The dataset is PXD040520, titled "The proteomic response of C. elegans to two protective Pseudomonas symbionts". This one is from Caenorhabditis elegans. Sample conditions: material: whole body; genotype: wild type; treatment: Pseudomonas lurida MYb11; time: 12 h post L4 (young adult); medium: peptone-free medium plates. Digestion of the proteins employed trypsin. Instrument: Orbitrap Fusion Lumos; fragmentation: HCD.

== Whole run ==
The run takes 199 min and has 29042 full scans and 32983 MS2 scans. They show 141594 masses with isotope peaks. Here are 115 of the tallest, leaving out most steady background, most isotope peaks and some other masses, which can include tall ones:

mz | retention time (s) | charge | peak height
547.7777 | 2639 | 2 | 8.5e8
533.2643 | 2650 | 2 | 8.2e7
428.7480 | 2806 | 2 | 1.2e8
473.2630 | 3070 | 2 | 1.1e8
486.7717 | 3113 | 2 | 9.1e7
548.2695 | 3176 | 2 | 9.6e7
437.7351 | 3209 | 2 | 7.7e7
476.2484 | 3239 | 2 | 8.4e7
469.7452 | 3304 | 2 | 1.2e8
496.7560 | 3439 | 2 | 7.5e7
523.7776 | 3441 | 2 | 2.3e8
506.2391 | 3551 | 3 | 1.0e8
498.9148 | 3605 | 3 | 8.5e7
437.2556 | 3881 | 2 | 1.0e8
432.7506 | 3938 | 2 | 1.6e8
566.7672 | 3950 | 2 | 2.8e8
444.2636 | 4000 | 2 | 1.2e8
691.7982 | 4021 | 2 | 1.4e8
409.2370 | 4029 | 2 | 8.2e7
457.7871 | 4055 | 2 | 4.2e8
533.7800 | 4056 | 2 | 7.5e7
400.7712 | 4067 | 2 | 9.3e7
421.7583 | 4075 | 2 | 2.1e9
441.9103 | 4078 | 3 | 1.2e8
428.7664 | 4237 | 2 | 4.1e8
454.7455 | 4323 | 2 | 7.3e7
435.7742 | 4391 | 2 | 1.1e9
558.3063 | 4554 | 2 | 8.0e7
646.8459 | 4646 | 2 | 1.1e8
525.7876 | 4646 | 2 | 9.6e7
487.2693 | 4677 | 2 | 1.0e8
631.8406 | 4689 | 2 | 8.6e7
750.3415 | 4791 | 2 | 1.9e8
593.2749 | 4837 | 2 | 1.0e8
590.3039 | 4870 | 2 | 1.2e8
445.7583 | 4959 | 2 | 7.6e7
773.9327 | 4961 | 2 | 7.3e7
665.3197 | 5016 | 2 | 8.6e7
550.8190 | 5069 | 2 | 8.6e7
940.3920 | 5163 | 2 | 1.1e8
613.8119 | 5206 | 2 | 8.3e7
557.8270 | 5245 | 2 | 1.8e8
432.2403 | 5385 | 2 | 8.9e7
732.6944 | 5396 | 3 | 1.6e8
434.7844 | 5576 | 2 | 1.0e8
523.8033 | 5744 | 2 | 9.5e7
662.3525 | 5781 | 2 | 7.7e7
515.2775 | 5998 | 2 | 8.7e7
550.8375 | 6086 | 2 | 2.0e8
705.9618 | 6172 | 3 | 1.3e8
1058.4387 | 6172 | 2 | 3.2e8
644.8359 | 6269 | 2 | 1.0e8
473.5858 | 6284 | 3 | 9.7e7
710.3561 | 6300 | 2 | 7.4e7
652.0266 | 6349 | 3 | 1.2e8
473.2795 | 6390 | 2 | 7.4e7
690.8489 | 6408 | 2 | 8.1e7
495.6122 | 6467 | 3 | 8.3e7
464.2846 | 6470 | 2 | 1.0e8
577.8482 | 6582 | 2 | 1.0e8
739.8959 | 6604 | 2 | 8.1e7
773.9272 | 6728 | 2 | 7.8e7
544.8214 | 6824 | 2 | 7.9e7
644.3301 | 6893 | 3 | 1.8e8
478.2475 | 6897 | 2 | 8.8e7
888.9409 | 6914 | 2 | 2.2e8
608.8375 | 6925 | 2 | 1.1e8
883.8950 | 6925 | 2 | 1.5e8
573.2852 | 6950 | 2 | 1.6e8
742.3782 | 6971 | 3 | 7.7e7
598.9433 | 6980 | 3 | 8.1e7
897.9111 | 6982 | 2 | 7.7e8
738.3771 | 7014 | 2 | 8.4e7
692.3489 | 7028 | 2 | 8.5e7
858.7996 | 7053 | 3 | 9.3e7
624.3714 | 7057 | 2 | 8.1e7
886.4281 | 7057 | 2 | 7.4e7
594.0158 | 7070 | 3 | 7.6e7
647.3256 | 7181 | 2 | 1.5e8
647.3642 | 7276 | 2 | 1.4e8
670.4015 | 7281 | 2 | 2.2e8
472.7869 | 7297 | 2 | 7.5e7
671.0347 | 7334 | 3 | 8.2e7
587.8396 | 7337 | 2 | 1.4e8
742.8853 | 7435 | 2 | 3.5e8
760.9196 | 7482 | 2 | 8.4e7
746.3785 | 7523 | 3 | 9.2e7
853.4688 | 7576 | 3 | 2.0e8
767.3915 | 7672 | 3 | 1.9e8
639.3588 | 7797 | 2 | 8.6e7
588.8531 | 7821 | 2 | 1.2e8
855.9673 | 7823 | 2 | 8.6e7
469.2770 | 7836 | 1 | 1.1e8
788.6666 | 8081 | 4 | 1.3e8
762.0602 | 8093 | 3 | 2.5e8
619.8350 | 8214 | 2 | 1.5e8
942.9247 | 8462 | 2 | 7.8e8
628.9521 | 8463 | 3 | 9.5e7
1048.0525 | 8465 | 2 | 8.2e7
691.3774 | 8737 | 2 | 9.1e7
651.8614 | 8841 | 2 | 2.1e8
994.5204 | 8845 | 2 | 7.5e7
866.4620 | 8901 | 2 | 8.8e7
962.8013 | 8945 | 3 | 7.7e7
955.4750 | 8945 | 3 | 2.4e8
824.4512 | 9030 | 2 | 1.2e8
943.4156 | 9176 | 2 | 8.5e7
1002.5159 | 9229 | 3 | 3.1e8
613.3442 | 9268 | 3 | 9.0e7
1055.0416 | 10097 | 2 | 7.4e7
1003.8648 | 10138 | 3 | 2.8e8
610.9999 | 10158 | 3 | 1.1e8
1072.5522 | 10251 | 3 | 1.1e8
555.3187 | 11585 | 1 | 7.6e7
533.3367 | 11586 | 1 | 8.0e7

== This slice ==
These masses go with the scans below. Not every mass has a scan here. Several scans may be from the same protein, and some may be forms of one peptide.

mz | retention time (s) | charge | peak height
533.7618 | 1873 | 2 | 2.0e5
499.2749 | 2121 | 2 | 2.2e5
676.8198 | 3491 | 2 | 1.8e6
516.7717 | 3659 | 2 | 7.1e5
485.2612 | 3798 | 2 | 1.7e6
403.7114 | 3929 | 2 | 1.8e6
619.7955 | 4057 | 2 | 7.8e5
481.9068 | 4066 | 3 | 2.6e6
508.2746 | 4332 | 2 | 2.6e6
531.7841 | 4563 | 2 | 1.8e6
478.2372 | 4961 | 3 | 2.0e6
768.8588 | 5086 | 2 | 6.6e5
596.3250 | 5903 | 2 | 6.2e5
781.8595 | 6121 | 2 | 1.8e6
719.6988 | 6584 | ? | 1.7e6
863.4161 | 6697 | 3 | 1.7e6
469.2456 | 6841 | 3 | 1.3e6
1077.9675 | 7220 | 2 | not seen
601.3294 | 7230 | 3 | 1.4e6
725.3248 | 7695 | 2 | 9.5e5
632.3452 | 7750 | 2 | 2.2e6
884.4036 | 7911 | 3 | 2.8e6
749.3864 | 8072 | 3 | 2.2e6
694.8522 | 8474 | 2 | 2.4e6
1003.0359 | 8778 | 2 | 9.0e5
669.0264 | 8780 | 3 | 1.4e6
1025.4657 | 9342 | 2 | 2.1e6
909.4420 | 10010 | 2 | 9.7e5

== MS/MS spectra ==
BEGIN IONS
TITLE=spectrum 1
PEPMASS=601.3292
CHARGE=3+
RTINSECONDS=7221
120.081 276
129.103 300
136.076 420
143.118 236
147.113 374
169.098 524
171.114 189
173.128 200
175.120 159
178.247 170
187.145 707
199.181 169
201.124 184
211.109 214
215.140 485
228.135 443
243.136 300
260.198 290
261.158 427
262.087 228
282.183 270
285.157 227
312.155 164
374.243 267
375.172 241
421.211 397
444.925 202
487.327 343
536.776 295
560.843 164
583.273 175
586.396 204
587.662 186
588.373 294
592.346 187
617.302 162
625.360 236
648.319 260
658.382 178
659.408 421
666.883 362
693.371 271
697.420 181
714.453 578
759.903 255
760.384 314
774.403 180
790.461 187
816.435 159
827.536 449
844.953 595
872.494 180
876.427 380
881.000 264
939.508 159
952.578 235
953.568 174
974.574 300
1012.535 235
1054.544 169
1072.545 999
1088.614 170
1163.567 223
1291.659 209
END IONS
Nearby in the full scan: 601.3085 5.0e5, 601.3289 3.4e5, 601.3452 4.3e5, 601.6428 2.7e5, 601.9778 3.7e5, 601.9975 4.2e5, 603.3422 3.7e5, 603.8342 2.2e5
First choice: IGINLKDEEMATLLNK, confident, 99%
From: Phenylalanine--tRNA ligase beta subunit (fars-3, Q19713)
Matched peaks:
y15 2+ 844.953
y2 261.158
y6 659.408
y1 147.113
y4 487.327
y1-H2O 129.103
y5 588.373
y3 374.243
y13 2+ 759.903
a2 143.118
b9 1012.535
GIN internal 285.157
y10 1163.567
y11 1291.659
b2 171.114
y7 790.461
y14 2+ 816.435

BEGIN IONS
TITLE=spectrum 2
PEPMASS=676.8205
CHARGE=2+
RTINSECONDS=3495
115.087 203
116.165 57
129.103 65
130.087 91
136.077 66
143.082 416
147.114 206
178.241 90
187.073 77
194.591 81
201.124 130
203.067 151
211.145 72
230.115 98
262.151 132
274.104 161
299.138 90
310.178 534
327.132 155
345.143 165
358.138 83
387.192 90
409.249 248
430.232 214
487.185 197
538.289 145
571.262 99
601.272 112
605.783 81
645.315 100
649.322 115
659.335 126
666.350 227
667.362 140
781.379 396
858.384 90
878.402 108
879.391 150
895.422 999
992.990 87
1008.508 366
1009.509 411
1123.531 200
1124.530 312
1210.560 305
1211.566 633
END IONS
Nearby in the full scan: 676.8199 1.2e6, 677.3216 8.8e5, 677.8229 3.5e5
First choice: AASDLNDQEVYK, confident, 99%
From: Phenylalanine--tRNA ligase beta subunit (fars-3, Q19713)
Matched peaks:
y7 895.422
y2 310.178
b2 143.082
y8 isotope 1009.509
y6 781.379
y8 1008.508
y10 1210.560
y3 409.249
y5 666.350
y1 147.114
a2 115.087
y9 1123.531
NDQE internal 487.185
b4 345.143
ASD internal 274.104
b4-H2O 327.132
SD internal 203.067
y4 538.289
y5-NH3 649.322
y7-NH3 878.402
b3 230.115
y1-NH3 130.087
ASDL internal 387.192
NDQ internal 358.138
y10 2+ 605.783
imm. Y 136.077
y1-H2O 129.103

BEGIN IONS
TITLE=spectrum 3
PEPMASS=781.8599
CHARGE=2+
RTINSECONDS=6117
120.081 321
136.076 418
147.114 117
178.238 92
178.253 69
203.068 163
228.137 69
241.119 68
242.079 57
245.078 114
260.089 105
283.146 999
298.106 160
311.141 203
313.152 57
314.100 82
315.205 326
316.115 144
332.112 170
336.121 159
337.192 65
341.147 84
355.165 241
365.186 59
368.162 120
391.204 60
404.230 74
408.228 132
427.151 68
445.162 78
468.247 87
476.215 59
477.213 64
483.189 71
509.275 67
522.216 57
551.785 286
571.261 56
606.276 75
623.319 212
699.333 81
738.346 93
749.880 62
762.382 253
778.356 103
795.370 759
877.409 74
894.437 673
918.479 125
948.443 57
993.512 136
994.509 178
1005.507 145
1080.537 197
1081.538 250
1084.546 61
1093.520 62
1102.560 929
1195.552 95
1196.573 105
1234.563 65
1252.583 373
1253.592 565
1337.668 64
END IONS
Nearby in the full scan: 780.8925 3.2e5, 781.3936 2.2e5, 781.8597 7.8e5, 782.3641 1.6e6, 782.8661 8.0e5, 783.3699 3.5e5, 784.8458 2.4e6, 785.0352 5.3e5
First choice: FYGDSVVGDNTNFK, confident, 99%
From: Peptidase S28 (pcp-3, O02252)
Matched peaks:
a2 283.146
y7 795.370
y8 894.437
y12 isotope 1253.592
imm. Y 136.076
y12 1252.583
imm. F 120.081
y10 isotope 1081.538
y5 623.319
b2 311.141
y10 1080.537
DS internal 203.068
YGD internal 336.121
y9 993.512
y3 408.228
b3 368.162
y1 147.114
GDS internal 260.089
y6 738.346
y8-NH3 877.409
b4 483.189
y4 509.275
NTNF internal 477.213
y3-NH3 391.204
GDS-H2O internal 242.079

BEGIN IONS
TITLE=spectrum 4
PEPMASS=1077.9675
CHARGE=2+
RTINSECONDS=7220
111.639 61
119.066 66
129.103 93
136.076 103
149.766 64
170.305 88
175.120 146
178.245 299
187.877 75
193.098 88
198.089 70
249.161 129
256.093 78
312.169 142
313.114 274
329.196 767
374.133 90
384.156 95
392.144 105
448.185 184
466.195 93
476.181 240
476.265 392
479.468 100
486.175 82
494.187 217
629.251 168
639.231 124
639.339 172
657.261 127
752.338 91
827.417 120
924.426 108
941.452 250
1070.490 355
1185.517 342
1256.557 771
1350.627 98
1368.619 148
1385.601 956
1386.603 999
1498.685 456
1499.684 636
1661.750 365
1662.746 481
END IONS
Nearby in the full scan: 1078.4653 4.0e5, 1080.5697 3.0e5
First choice: DGTGYYIEADENSTYFPGR, confident, 99%
From: Phenylalanine--tRNA ligase beta subunit (fars-3, Q19713)
Matched peaks:
y12 isotope 1386.603
y12 1385.601
y11 1256.557
y3 329.196
y13 isotope 1499.684
y14 isotope 1662.746
y13 1498.685
y4 476.265
y14 1661.750
y9 1070.490
y10 1185.517
b4-H2O 313.114
y8 941.452
b5-H2O 476.181
b5 494.187
y1 175.120
y3-NH3 312.169
b6 657.261
y7 827.417
y8-NH3 924.426
imm. Y 136.076
GYY internal 384.156
a5 466.195
b7-H2O 752.338
b3-H2O 256.093

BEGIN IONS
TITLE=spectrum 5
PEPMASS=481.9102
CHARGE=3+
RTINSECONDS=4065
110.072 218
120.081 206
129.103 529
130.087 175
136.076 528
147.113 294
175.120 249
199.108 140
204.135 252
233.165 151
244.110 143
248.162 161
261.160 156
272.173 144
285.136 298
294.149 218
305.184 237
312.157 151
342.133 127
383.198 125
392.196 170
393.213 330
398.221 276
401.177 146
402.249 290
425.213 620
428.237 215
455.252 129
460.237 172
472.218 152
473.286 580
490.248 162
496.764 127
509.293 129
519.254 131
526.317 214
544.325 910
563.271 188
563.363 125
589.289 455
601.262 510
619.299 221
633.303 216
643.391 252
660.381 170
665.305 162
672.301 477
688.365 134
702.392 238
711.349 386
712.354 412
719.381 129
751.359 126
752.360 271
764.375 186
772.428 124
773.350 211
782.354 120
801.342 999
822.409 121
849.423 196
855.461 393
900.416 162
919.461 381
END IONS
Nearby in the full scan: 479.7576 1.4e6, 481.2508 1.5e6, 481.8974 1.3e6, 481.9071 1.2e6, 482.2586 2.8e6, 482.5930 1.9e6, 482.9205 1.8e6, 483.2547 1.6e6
First choice: REDAEAEVAALNR, confident, 99%
From: Tropomyosin isoforms c/e (lev-11, Q27249)
Matched peaks:
b7 801.342
y5 544.325
y4 473.286
b5 601.262
b6 672.301
y3 402.249
y6 643.391
y1 175.120
a7 773.350
b8 900.416
b4 472.218
b3 401.177
y7 772.428

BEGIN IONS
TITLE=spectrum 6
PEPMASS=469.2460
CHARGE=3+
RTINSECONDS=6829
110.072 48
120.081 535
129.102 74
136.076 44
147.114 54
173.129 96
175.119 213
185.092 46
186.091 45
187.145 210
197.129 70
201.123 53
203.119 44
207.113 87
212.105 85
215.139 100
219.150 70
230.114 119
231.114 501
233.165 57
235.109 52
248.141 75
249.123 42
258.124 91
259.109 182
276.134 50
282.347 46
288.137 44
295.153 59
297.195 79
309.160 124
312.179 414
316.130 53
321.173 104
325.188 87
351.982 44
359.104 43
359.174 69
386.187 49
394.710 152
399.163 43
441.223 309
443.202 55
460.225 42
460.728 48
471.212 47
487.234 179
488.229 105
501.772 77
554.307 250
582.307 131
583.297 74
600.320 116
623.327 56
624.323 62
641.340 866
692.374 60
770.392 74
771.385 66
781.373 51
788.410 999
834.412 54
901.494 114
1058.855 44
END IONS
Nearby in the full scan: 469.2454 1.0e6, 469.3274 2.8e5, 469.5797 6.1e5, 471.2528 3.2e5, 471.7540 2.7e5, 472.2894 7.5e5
First choice: QFGATIFSLEHR, confident, 99%
From: Peptidase S28 (pcp-3, O02252)
Matched peaks:
y6 788.410
y5 641.340
imm. F 120.081
y2 312.179
y3 441.223
y4 554.307
y1 175.119
TI-CO internal 187.145
b2-NH3 259.109
b5-H2O 487.234
y6 2+ 394.710
GAT internal 230.114
b6-H2O 600.320
y7 901.494
y5 2+ 321.173
TI internal 215.139
SL-CO internal 173.129
b2-H2O 258.124
FS-CO internal 207.113
GAT-H2O internal 212.105
y8 2+ 501.772
a2 248.141
y6-H2O 770.392
TI-H2O internal 197.129
y6-NH3 771.385
y2-NH3 295.153
y5-H2O 623.327
b8-H2O 834.412
b3-NH3 316.130
SL internal 201.123
FS internal 235.109
b2 276.134
b4-H2O 386.187
imm. H 110.072

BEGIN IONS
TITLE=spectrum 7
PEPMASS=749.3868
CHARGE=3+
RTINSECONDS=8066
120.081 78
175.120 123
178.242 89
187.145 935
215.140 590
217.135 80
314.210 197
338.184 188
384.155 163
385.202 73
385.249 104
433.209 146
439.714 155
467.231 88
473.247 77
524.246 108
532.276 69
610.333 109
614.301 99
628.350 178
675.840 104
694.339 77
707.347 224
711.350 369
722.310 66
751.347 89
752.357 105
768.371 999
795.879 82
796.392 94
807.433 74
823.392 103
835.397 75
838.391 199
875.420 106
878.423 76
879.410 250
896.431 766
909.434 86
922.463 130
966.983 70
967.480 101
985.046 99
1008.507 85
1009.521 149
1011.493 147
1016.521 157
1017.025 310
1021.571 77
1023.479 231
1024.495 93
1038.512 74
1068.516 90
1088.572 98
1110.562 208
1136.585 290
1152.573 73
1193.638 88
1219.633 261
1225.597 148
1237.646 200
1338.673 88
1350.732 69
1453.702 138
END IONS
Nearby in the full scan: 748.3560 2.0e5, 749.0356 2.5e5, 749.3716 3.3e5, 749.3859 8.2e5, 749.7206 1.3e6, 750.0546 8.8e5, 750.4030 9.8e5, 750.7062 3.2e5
First choice: TLVAIGTHDLDTIQGPFEYR, confident, 99%
From: Phenylalanine--tRNA ligase beta subunit (fars-3, Q19713)
Matched peaks:
y6 768.371
a2 187.145
y7 896.431
b2 215.140
y5 711.350
y18 2+ isotope 1017.025
b11 1136.585
b12-H2O 1219.633
y7-NH3 879.410
y9 1110.562
b12 1237.646
b3 314.210
y2 338.184
y18 2+ 1016.521
y7-H2O 2+ 439.714
y8 1009.521
y10 1225.597
y12 1453.702
y16-H2O 2+ 922.463
y1 175.120
b4 385.249
y17 2+ isotope 967.480
y4 614.301
y6-NH3 751.347
y11 1338.673
y3 467.231
y13 2+ 795.879
imm. F 120.081
b10 1021.571
y7-H2O 878.423
y17 2+ 966.983
b13 1350.732

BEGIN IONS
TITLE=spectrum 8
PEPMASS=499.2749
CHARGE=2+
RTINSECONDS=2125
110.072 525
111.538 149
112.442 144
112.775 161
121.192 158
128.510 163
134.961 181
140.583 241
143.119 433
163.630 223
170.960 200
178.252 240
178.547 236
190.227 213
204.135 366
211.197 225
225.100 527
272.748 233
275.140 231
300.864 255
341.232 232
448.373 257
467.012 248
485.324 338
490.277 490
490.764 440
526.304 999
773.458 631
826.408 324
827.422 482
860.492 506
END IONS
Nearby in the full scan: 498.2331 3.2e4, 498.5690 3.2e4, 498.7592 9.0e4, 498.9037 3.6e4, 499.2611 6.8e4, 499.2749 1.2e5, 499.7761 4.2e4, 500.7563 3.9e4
First choice: HSLAGSQLGK, fairly confident, 90%
From: Phosphatidylinositol-binding clathrin assembly protein unc-11 (unc-11, Q9XZI6)
Matched peaks:
y8 773.458
b2 225.100
imm. H 110.072
y9 860.492
prec-H2O 2+ 490.277
prec-NH3 2+ 490.764
y2 204.135

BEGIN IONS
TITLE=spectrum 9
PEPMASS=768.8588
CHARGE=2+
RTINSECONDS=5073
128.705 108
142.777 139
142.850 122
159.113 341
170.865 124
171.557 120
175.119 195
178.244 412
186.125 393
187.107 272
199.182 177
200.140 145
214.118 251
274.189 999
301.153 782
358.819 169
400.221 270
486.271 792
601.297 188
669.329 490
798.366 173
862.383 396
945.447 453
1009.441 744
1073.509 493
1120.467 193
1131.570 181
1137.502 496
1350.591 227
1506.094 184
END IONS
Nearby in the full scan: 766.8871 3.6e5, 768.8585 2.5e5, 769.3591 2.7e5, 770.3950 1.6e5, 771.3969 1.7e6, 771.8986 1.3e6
First choice: SVNVQFNM[+15.9949]DPDVR, confident, 99%
From: Peptidase S28 (pcp-3, O02252)
Matched peaks:
y2 274.189
y4 486.271
b3 301.153
y8 1009.441
y9 1137.502
y9-CH4SO 1073.509
y8-CH4SO 945.447
y7 862.383
VN-CO internal 186.125
a2 159.113
b2 187.107
b4 400.221
VN internal 214.118
y11 1350.591
y1 175.119
y9-NH3 1120.467
y5 601.297

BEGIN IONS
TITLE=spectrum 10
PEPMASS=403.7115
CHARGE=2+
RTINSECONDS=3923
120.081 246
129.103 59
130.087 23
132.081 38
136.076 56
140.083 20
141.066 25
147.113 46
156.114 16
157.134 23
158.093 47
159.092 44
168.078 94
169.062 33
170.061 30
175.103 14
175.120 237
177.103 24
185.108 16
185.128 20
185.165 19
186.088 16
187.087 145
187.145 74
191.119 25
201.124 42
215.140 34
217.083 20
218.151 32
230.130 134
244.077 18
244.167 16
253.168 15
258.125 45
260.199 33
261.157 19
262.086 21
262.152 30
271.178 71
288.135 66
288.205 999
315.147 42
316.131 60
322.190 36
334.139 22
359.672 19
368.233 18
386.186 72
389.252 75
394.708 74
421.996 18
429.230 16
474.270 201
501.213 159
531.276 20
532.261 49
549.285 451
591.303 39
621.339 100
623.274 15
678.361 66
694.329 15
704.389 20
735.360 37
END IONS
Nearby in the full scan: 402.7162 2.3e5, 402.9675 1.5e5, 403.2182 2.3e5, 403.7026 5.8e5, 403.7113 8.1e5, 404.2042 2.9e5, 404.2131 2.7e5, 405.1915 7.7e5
First choice: QGFADIR, confident, 99%
From: Peptidase S28 (pcp-3, O02252)
Matched peaks:
y2 288.205
imm. F 120.081
y1 175.120
y4 474.270
b5-H2O 501.213
y5 621.339
b2-H2O 168.078
prec-H2O 2+ 394.708
b4-H2O 386.186
y2-NH3 271.178
y6 678.361
b3-NH3 316.131
a2 158.093
b3-H2O 315.147
b2-NH3 169.062
FAD internal 334.139
b2 186.088

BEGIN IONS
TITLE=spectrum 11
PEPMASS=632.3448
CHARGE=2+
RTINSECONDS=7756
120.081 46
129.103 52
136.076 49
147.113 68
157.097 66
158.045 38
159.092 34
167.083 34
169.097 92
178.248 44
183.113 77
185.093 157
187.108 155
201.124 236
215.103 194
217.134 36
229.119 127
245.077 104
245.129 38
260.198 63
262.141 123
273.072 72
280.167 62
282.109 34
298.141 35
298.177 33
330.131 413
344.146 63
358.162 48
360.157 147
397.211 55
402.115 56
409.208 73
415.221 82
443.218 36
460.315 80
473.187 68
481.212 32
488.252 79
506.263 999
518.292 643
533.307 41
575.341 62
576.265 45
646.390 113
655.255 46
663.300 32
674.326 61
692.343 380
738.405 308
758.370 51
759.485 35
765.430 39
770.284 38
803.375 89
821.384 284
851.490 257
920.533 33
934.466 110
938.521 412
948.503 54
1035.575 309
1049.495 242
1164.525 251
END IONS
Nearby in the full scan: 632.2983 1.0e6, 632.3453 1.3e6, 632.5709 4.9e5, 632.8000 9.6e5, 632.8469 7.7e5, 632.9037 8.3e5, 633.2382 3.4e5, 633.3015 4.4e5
First choice: LDPSIYDSILK, confident, 99%
From: RuvB-like 1 (ruvb-1, O17607)
Matched peaks:
y9 2+ 518.292
y8 938.521
y9 1035.575
y6 738.405
y7 851.490
a2 201.124
b2 229.119
y4 460.315
y1 147.113
y2 260.198
y5 575.341
y1-H2O 129.103
imm. Y 136.076
PSIYD internal 576.265
a3 298.177
PSIYDS internal 663.300
Apparently also in the isolation window: VDDIEWPFDK (2+), giving b2 215.103, y2 262.141, b3 330.131, y3 409.208, b4 443.218, y4 506.263, y5 692.343, y6 821.384, y7 934.466, y8 1049.495, y9 1164.525

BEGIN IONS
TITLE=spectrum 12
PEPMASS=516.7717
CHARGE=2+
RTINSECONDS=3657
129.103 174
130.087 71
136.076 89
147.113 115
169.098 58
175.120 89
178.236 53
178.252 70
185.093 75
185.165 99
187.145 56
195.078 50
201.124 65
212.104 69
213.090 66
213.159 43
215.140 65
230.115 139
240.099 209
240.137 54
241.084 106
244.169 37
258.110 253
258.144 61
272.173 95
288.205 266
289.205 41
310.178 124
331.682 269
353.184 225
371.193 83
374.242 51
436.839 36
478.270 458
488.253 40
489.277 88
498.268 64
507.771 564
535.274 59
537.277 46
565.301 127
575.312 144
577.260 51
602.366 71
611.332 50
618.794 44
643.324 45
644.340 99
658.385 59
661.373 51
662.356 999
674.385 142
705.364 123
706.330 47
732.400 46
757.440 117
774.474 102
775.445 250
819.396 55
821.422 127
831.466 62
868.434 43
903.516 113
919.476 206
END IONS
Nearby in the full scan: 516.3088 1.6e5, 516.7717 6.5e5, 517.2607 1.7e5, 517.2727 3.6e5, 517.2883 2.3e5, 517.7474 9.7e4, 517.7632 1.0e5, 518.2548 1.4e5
First choice: QEIPSPAYK, confident, 99%
From: Phenylalanine--tRNA ligase beta subunit (fars-3, Q19713)
Matched peaks:
y6 662.356
prec-H2O 2+ 507.771
y4 478.270
y6 2+ 331.682
b2 258.110
y7 775.445
b3-H2O 353.184
b2-H2O 240.099
y1-H2O 129.103
a2 230.115
y5 565.301
y2 310.178
b7-H2O 705.364
y1 147.113
b2-NH3 241.084
y6-H2O 644.340
imm. Y 136.076
b3 371.193
PS internal 185.093
y1-NH3 130.087
PA internal 169.098
b5-H2O 537.277
b8-H2O 868.434

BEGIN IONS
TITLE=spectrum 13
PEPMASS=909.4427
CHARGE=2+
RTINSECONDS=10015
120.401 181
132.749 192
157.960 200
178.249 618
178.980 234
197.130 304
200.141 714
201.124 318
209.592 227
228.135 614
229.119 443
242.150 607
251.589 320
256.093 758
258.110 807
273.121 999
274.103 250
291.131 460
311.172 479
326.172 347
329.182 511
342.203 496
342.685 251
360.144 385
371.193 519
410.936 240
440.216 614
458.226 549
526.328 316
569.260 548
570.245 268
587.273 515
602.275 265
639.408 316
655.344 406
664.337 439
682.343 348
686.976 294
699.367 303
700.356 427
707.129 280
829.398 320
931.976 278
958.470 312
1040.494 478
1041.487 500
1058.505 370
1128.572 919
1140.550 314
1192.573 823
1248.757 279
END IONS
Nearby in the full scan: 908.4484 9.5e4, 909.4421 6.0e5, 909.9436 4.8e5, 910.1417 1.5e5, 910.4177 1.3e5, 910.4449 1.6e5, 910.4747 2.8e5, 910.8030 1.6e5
First choice: NLTEEIEQTVQEIQGS, confident, 99%
From: Tropomyosin isoforms c/e (lev-11, Q27249)
Matched peaks:
y3-H2O 273.121
EQ internal 258.110
a2 200.141
b2 228.135
b4-H2O 440.216
IQ internal 242.150
b4 458.226
b5-H2O 569.260
IEQ internal 371.193
b5 587.273
b3 329.182
b9-NH3 1041.487
b3-H2O 311.172
b9-H2O 1040.494
y3 291.131
b6 700.356
TEE internal 360.144
b9 1058.505
b6-H2O 682.343
b7 829.398
TV internal 201.124
b10-NH3 1140.550
b5-NH3 570.245
y3-NH3 274.103

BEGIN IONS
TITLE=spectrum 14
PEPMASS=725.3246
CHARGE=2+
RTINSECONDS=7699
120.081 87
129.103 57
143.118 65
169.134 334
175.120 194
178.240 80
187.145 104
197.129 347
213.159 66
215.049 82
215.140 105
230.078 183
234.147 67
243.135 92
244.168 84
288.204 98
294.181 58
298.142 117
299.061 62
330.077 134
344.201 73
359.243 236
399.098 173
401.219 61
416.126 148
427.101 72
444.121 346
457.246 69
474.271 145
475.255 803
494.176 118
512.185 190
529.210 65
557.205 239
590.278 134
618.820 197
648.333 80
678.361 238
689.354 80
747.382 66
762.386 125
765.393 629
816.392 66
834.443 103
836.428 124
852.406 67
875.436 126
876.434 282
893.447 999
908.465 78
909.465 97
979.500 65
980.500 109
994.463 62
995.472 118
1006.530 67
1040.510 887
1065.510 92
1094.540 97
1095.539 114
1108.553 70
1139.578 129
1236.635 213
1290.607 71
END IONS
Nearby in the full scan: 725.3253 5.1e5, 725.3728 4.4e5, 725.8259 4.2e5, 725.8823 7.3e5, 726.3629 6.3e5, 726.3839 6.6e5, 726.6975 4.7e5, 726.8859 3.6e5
First choice: C[+39.9949]ADNIQSGFDAIR, leaning, 75%
From: Peptidase S28 (pcp-3, O02252), if the peptide is right
Matched peaks:
y8 893.447
y7 765.393
b4 444.121
y8-NH3 876.434
b5 557.205
y6 678.361
y3 359.243
y1 175.120
a4 416.126
y4 474.271
b3 330.077
y8-H2O 875.436
y2 288.204
imm. F 120.081
b2 215.049
y4-NH3 457.246
y9 1006.530
y7-H2O 747.382
a5 529.210

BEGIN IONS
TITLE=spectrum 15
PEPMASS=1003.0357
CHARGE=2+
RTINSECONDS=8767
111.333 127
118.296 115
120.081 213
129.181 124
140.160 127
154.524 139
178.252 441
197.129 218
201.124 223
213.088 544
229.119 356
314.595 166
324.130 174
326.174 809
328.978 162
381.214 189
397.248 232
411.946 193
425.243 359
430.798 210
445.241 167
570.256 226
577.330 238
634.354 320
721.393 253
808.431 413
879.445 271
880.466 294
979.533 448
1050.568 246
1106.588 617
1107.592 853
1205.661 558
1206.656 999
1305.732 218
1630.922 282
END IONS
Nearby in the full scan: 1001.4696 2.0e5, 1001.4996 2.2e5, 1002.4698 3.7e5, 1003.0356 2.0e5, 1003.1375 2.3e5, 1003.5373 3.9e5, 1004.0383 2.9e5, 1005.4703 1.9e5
First choice: EVFPDLVVGAVASSGPVYAK, fairly confident, 90%
From: Peptidase S28 (pcp-3, O02252)
Matched peaks:
PDL internal 326.174
y12 1106.588
y13 1205.661
y8 808.431
PDLV internal 425.243
b2 229.119
y6 634.354
y18-NH3 2+ 880.466
y9 879.445
y7 721.393
y5 577.330
b5-H2O 570.256
a2 201.124
imm. F 120.081
y3 381.214

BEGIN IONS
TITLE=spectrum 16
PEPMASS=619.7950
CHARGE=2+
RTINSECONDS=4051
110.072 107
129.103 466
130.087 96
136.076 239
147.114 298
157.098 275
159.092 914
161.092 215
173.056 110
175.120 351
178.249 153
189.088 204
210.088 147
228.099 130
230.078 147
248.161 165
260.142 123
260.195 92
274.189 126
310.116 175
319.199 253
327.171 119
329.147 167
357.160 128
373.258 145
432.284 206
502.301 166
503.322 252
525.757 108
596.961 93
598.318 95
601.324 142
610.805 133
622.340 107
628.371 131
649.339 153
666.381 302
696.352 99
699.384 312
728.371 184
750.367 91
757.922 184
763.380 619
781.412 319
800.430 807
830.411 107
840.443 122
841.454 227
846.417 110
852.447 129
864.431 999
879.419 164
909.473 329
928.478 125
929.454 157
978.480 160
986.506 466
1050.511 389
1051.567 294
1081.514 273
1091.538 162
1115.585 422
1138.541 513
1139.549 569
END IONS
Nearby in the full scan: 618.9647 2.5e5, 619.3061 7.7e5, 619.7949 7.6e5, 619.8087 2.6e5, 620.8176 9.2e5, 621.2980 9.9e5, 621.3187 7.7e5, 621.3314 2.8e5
First choice: STWTNM[+15.9949]EVVR, confident, 99%
From: Peptidase S28 (pcp-3, O02252)
Matched peaks:
y7 864.431
imm. W 159.092
y7-CH4SO 800.430
y6 763.380
y8-CH4SO 986.506
y8 1050.511
y1 175.120
y6-CH4SO 699.384
a2 161.092
b2 189.088
y4 502.301
y5 649.339
y3 373.258
b3-H2O 357.160
y2 274.189
y7-H2O 846.417
y8 2+ 525.757

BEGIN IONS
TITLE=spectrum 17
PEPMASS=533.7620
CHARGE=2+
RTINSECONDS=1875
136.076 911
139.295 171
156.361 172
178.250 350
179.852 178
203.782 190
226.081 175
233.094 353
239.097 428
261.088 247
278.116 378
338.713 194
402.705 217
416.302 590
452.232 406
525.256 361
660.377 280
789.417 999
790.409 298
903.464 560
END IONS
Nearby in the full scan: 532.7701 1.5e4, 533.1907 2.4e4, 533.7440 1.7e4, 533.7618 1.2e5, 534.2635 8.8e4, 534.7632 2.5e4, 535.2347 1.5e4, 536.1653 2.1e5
First choice: YNEEDIRK, confident, 99%
From: RuvB-like 1 (ruvb-1, O17607)
Matched peaks:
y6 789.417
imm. Y 136.076
y3 416.302
y7 903.464
y7 2+ 452.232
b2 278.116
prec-NH3 2+ 525.256
y5 660.377
b2-NH3 261.088

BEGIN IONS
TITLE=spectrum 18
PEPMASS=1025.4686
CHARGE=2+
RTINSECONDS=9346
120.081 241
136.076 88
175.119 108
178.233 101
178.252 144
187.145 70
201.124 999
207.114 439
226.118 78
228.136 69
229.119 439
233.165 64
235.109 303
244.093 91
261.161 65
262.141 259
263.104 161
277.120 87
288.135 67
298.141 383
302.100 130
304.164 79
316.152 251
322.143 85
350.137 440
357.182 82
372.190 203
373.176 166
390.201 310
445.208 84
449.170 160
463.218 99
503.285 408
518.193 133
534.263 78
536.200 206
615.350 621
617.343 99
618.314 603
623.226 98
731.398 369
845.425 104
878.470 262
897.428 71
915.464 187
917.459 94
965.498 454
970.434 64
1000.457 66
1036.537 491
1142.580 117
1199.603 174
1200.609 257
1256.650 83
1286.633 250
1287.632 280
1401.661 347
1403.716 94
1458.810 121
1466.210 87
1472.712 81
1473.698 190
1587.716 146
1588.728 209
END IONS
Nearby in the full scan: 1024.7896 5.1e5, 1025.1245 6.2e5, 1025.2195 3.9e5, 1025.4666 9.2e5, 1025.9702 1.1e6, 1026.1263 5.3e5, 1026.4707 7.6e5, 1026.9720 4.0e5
First choice: DISFDADSYASFIDLQDK, confident, 99%
From: Phenylalanine--tRNA ligase beta subunit (fars-3, Q19713)
Matched peaks:
a2 201.124
y5 618.314
y9 1036.537
y8 965.498
SFD internal 350.137
b2 229.119
SF-CO internal 207.114
y4 503.285
b3-H2O 298.141
y6 731.398
y12 1401.661
y3 390.201
SF internal 235.109
y11 isotope 1287.632
y7 878.470
y2 262.141
y10 isotope 1200.609
b3 316.152
y11 1286.633
imm. F 120.081
y14 isotope 1588.728
y3-H2O 372.190
y10 1199.603
y3-NH3 373.176
FD internal 263.104
FDAD internal 449.170
y14 1587.716
DAD internal 302.100
b4 463.218
QD internal 244.093
imm. Y 136.076
SYA internal 322.143
b4-H2O 445.208
DLQ internal 357.182
FI internal 261.161
FI-CO internal 233.165

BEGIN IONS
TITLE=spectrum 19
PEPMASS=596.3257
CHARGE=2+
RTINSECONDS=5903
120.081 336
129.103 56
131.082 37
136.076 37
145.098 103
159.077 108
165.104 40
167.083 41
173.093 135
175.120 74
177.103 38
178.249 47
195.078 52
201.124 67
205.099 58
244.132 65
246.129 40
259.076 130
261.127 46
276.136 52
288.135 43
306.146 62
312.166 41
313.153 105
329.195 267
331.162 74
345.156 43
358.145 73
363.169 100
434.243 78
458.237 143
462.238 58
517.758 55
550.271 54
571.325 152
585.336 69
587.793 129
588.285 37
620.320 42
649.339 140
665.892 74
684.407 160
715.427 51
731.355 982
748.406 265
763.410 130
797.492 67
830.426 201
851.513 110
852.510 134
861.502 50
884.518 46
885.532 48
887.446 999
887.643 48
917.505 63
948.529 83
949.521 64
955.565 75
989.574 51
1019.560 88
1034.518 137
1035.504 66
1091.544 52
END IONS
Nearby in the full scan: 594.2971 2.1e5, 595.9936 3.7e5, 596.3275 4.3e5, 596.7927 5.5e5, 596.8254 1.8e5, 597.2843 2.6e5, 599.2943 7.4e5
First choice: TAASIVVDM[+15.9949]IR, confident, 99%
From: RuvB-like 1 (ruvb-1, O17607)
Matched peaks:
y6 748.406
y6-CH4SO 684.407
y5 649.339
b2 173.093
b4-H2O 313.153
a2 145.098
y9 1019.560
y8 948.529
y9-CH4SO 955.565
y1 175.120
b4 331.162
y5-CH4SO 585.336
y7-CH4SO 797.492
b3 244.132
y4 550.271
y7 861.502
Apparently also in the isolation window: TGFGVC[+57.0215]IEGPR (2+), giving b2 159.077, b3 306.146, y3 329.195, b4 363.169, y4 458.237, b5 462.238, y5 571.325, y6 731.355, y7 830.426, y8 887.446, y9 1034.518, y10 1091.544

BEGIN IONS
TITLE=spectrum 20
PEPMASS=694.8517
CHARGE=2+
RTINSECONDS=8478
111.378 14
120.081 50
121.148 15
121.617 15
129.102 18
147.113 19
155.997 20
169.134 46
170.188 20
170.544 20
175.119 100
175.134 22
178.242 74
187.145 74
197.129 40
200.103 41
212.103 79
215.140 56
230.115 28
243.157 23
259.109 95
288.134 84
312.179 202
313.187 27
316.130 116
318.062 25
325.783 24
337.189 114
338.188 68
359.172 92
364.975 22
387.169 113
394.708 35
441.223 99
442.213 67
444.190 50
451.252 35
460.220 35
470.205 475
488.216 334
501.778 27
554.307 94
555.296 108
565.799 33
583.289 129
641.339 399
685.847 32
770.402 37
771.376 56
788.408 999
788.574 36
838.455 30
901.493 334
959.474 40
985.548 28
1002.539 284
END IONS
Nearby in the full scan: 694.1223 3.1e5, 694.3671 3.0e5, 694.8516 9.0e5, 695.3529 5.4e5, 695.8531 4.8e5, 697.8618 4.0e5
Compared with scan 6, this peptide measures about 17.03 Da lighter. Recurring here: scan 6's y2, y3, y4, y5, y6, y6 2+, y7 and y8 2+. Shifted by that mass: that scan's b2 to 259.109.
First choice: [-17.0265]-QFGATIFSLEHR, confident, 99%
From: Peptidase S28 (pcp-3, O02252)
Matched peaks:
y6 788.408
b5-H2O 470.205
y5 641.339
b5 488.216
y7 901.493
y8 1002.539
y2 312.179
b6-H2O 583.289
b3 316.130
b4 387.169
y1 175.119
y3 441.223
b2 259.109
y4 554.307
a4 359.172
a3 288.134
GAT-H2O internal 212.103
TI-CO internal 187.145
TI internal 215.140
y6-NH3 771.376
imm. F 120.081
TI-H2O internal 197.129
y6-H2O 770.402
a5 460.220
y7 2+ 451.252
y6 2+ 394.708
y10 2+ 565.799
prec-H2O 2+ 685.847
GAT internal 230.115
y8 2+ 501.778

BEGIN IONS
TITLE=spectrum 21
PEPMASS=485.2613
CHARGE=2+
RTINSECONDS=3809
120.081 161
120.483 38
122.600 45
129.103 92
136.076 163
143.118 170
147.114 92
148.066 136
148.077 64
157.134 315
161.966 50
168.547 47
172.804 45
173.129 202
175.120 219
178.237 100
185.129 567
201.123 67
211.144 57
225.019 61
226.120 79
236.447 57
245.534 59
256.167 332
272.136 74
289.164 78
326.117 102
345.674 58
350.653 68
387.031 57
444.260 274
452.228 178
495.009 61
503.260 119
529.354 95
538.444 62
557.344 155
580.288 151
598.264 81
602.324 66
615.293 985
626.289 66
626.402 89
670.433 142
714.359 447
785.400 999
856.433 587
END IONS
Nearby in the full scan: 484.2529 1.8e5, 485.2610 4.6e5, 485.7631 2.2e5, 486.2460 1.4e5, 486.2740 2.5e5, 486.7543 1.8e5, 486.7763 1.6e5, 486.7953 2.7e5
First choice: LAAVYYNR, confident, 99%
From: Phenylalanine--tRNA ligase beta subunit (fars-3, Q19713)
Matched peaks:
y6 785.400
y4 615.293
y7 856.433
b2 185.129
y5 714.359
b3 256.167
a2 157.134
y1 175.120
y3 452.228
imm. Y 136.076
y4-NH3 598.264
y2 289.164
y2-NH3 272.136

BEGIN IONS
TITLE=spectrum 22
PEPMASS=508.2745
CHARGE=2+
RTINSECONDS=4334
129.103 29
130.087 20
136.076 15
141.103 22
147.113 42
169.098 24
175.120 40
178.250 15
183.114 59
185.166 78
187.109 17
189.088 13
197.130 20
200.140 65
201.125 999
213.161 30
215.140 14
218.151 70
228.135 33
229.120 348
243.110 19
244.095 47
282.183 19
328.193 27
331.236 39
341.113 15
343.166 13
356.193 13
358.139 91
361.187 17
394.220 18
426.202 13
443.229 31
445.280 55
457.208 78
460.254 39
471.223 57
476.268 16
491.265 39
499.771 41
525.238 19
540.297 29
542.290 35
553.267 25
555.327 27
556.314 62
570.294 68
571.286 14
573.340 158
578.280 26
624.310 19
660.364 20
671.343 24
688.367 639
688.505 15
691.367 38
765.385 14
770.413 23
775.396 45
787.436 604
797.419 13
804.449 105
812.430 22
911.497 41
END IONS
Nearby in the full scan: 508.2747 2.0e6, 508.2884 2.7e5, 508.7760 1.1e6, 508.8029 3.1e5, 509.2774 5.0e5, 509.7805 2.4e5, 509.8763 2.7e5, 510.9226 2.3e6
First choice: DLVDQNIAK, confident, 99%
From: Peptidase S28 (pcp-3, O02252)
Matched peaks:
a2 201.125
y6 688.367
y7 787.436
b2 229.120
y5 573.340
DQN internal 358.139
LV-CO internal 185.166
VDQN internal 457.208
y2 218.151
y2-H2O 200.140
y5-NH3 556.314
DQNI internal 471.223
y4 445.280
DQ internal 244.095
y1 147.113
y3 331.236
NI internal 228.135
LV internal 213.161
y1-H2O 129.103
b5-H2O 553.267
y6-NH3 671.343
y7-NH3 770.413
y1-NH3 130.087
QN internal 243.110
y7 2+ 394.220
VDQ internal 343.166
QNI internal 356.193

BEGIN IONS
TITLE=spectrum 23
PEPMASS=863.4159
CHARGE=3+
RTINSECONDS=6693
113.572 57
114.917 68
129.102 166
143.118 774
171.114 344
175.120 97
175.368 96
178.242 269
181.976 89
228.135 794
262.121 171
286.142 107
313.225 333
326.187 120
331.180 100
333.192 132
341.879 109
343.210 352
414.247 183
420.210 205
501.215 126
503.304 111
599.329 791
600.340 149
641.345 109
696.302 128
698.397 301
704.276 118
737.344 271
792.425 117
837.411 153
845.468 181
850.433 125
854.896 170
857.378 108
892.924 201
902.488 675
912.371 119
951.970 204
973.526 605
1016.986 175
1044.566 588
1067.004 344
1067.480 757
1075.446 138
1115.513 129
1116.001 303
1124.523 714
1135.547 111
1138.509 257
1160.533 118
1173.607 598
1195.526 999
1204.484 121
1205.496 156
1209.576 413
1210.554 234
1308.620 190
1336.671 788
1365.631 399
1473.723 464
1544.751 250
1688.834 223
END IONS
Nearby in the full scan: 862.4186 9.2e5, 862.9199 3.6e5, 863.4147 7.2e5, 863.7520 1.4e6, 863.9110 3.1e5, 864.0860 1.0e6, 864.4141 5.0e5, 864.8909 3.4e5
First choice: GLGIDTETQEAHYEAAGFVGQAPAR, confident, 99%
From: RuvB-like 1 (ruvb-1, O17607)
Matched peaks:
b3 228.135
y6 599.329
y13 1336.671
a2 143.118
y21 2+ 1124.523
y9 902.488
y10 973.526
y12 1173.607
y11 1044.566
y14 1473.723
y23 2+ 1209.576
y3 343.210
y20 2+ 1067.004
b2 171.114
y21-NH3 2+ 1116.001
y7 698.397
y18 2+ 951.970
y17-NH3 2+ 892.924
y4 414.247
y8 845.468
y16 2+ 837.411
EAHY internal 501.215
y3-NH3 326.187
GID internal 286.142
y1 175.120

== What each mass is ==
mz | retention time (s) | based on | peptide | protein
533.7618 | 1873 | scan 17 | YNEEDIRK | ruvb-1
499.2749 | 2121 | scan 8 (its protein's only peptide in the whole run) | HSLAGSQLGK | unc-11 (rests on one peptide)
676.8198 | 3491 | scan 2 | AASDLNDQEVYK | fars-3
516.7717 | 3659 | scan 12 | QEIPSPAYK | fars-3
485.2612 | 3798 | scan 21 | LAAVYYNR | fars-3
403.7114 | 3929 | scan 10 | QGFADIR | pcp-3
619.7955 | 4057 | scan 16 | STWTNM[+15.9949]EVVR | pcp-3
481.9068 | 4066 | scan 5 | REDAEAEVAALNR | lev-11
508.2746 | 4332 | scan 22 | DLVDQNIAK | pcp-3
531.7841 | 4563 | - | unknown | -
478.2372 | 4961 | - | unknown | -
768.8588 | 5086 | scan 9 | SVNVQFNM[+15.9949]DPDVR | pcp-3
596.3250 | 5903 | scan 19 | TAASIVVDM[+15.9949]IR | ruvb-1
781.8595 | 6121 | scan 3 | FYGDSVVGDNTNFK | pcp-3
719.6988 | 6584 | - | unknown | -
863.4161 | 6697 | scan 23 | GLGIDTETQEAHYEAAGFVGQAPAR | ruvb-1
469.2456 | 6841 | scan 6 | QFGATIFSLEHR | pcp-3
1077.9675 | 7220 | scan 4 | DGTGYYIEADENSTYFPGR | fars-3
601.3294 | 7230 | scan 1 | IGINLKDEEMATLLNK | fars-3
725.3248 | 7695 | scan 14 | C[+39.9949]ADNIQSGFDAIR (uncertain) | pcp-3, if the peptide is right
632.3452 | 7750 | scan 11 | LDPSIYDSILK | ruvb-1
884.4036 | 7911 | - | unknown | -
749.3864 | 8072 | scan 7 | TLVAIGTHDLDTIQGPFEYR | fars-3
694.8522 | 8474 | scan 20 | [-17.0265]-QFGATIFSLEHR | pcp-3
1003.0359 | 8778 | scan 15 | EVFPDLVVGAVASSGPVYAK | pcp-3
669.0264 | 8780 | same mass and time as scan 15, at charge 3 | EVFPDLVVGAVASSGPVYAK | pcp-3
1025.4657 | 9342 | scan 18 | DISFDADSYASFIDLQDK | fars-3
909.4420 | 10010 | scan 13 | NLTEEIEQTVQEIQGS | lev-11

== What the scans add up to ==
- Scans 1, 2, 4, 7, 12, 18 and 21: 7 peptides of Phenylalanine--tRNA ligase beta subunit (fars-3, Q19713). These scans cover residues 53-64, 89-97, 129-146, 156-175, 320-335, 498-505 and 530-548 of its 591 residues.
- Scans 3, 6, 9, 10, 15, 16, 20 and 22: 7 peptides of Peptidase S28 (pcp-3, O02252). These scans cover residues 108-119, 154-166, 231-237, 304-313, 653-666, 711-730 and 1011-1019 of its 1080 residues. Scan 14 may belong here too.
- Scans 5 and 13: 2 peptides of Tropomyosin isoforms c/e (lev-11, Q27249). These scans cover residues 50-62 and 241-256 of its 256 residues.
- Scans 11, 17, 19 and 23: 4 peptides of RuvB-like 1 (ruvb-1, O17607). These scans cover residues 41-76, 190-200 and 384-391 of its 476 residues.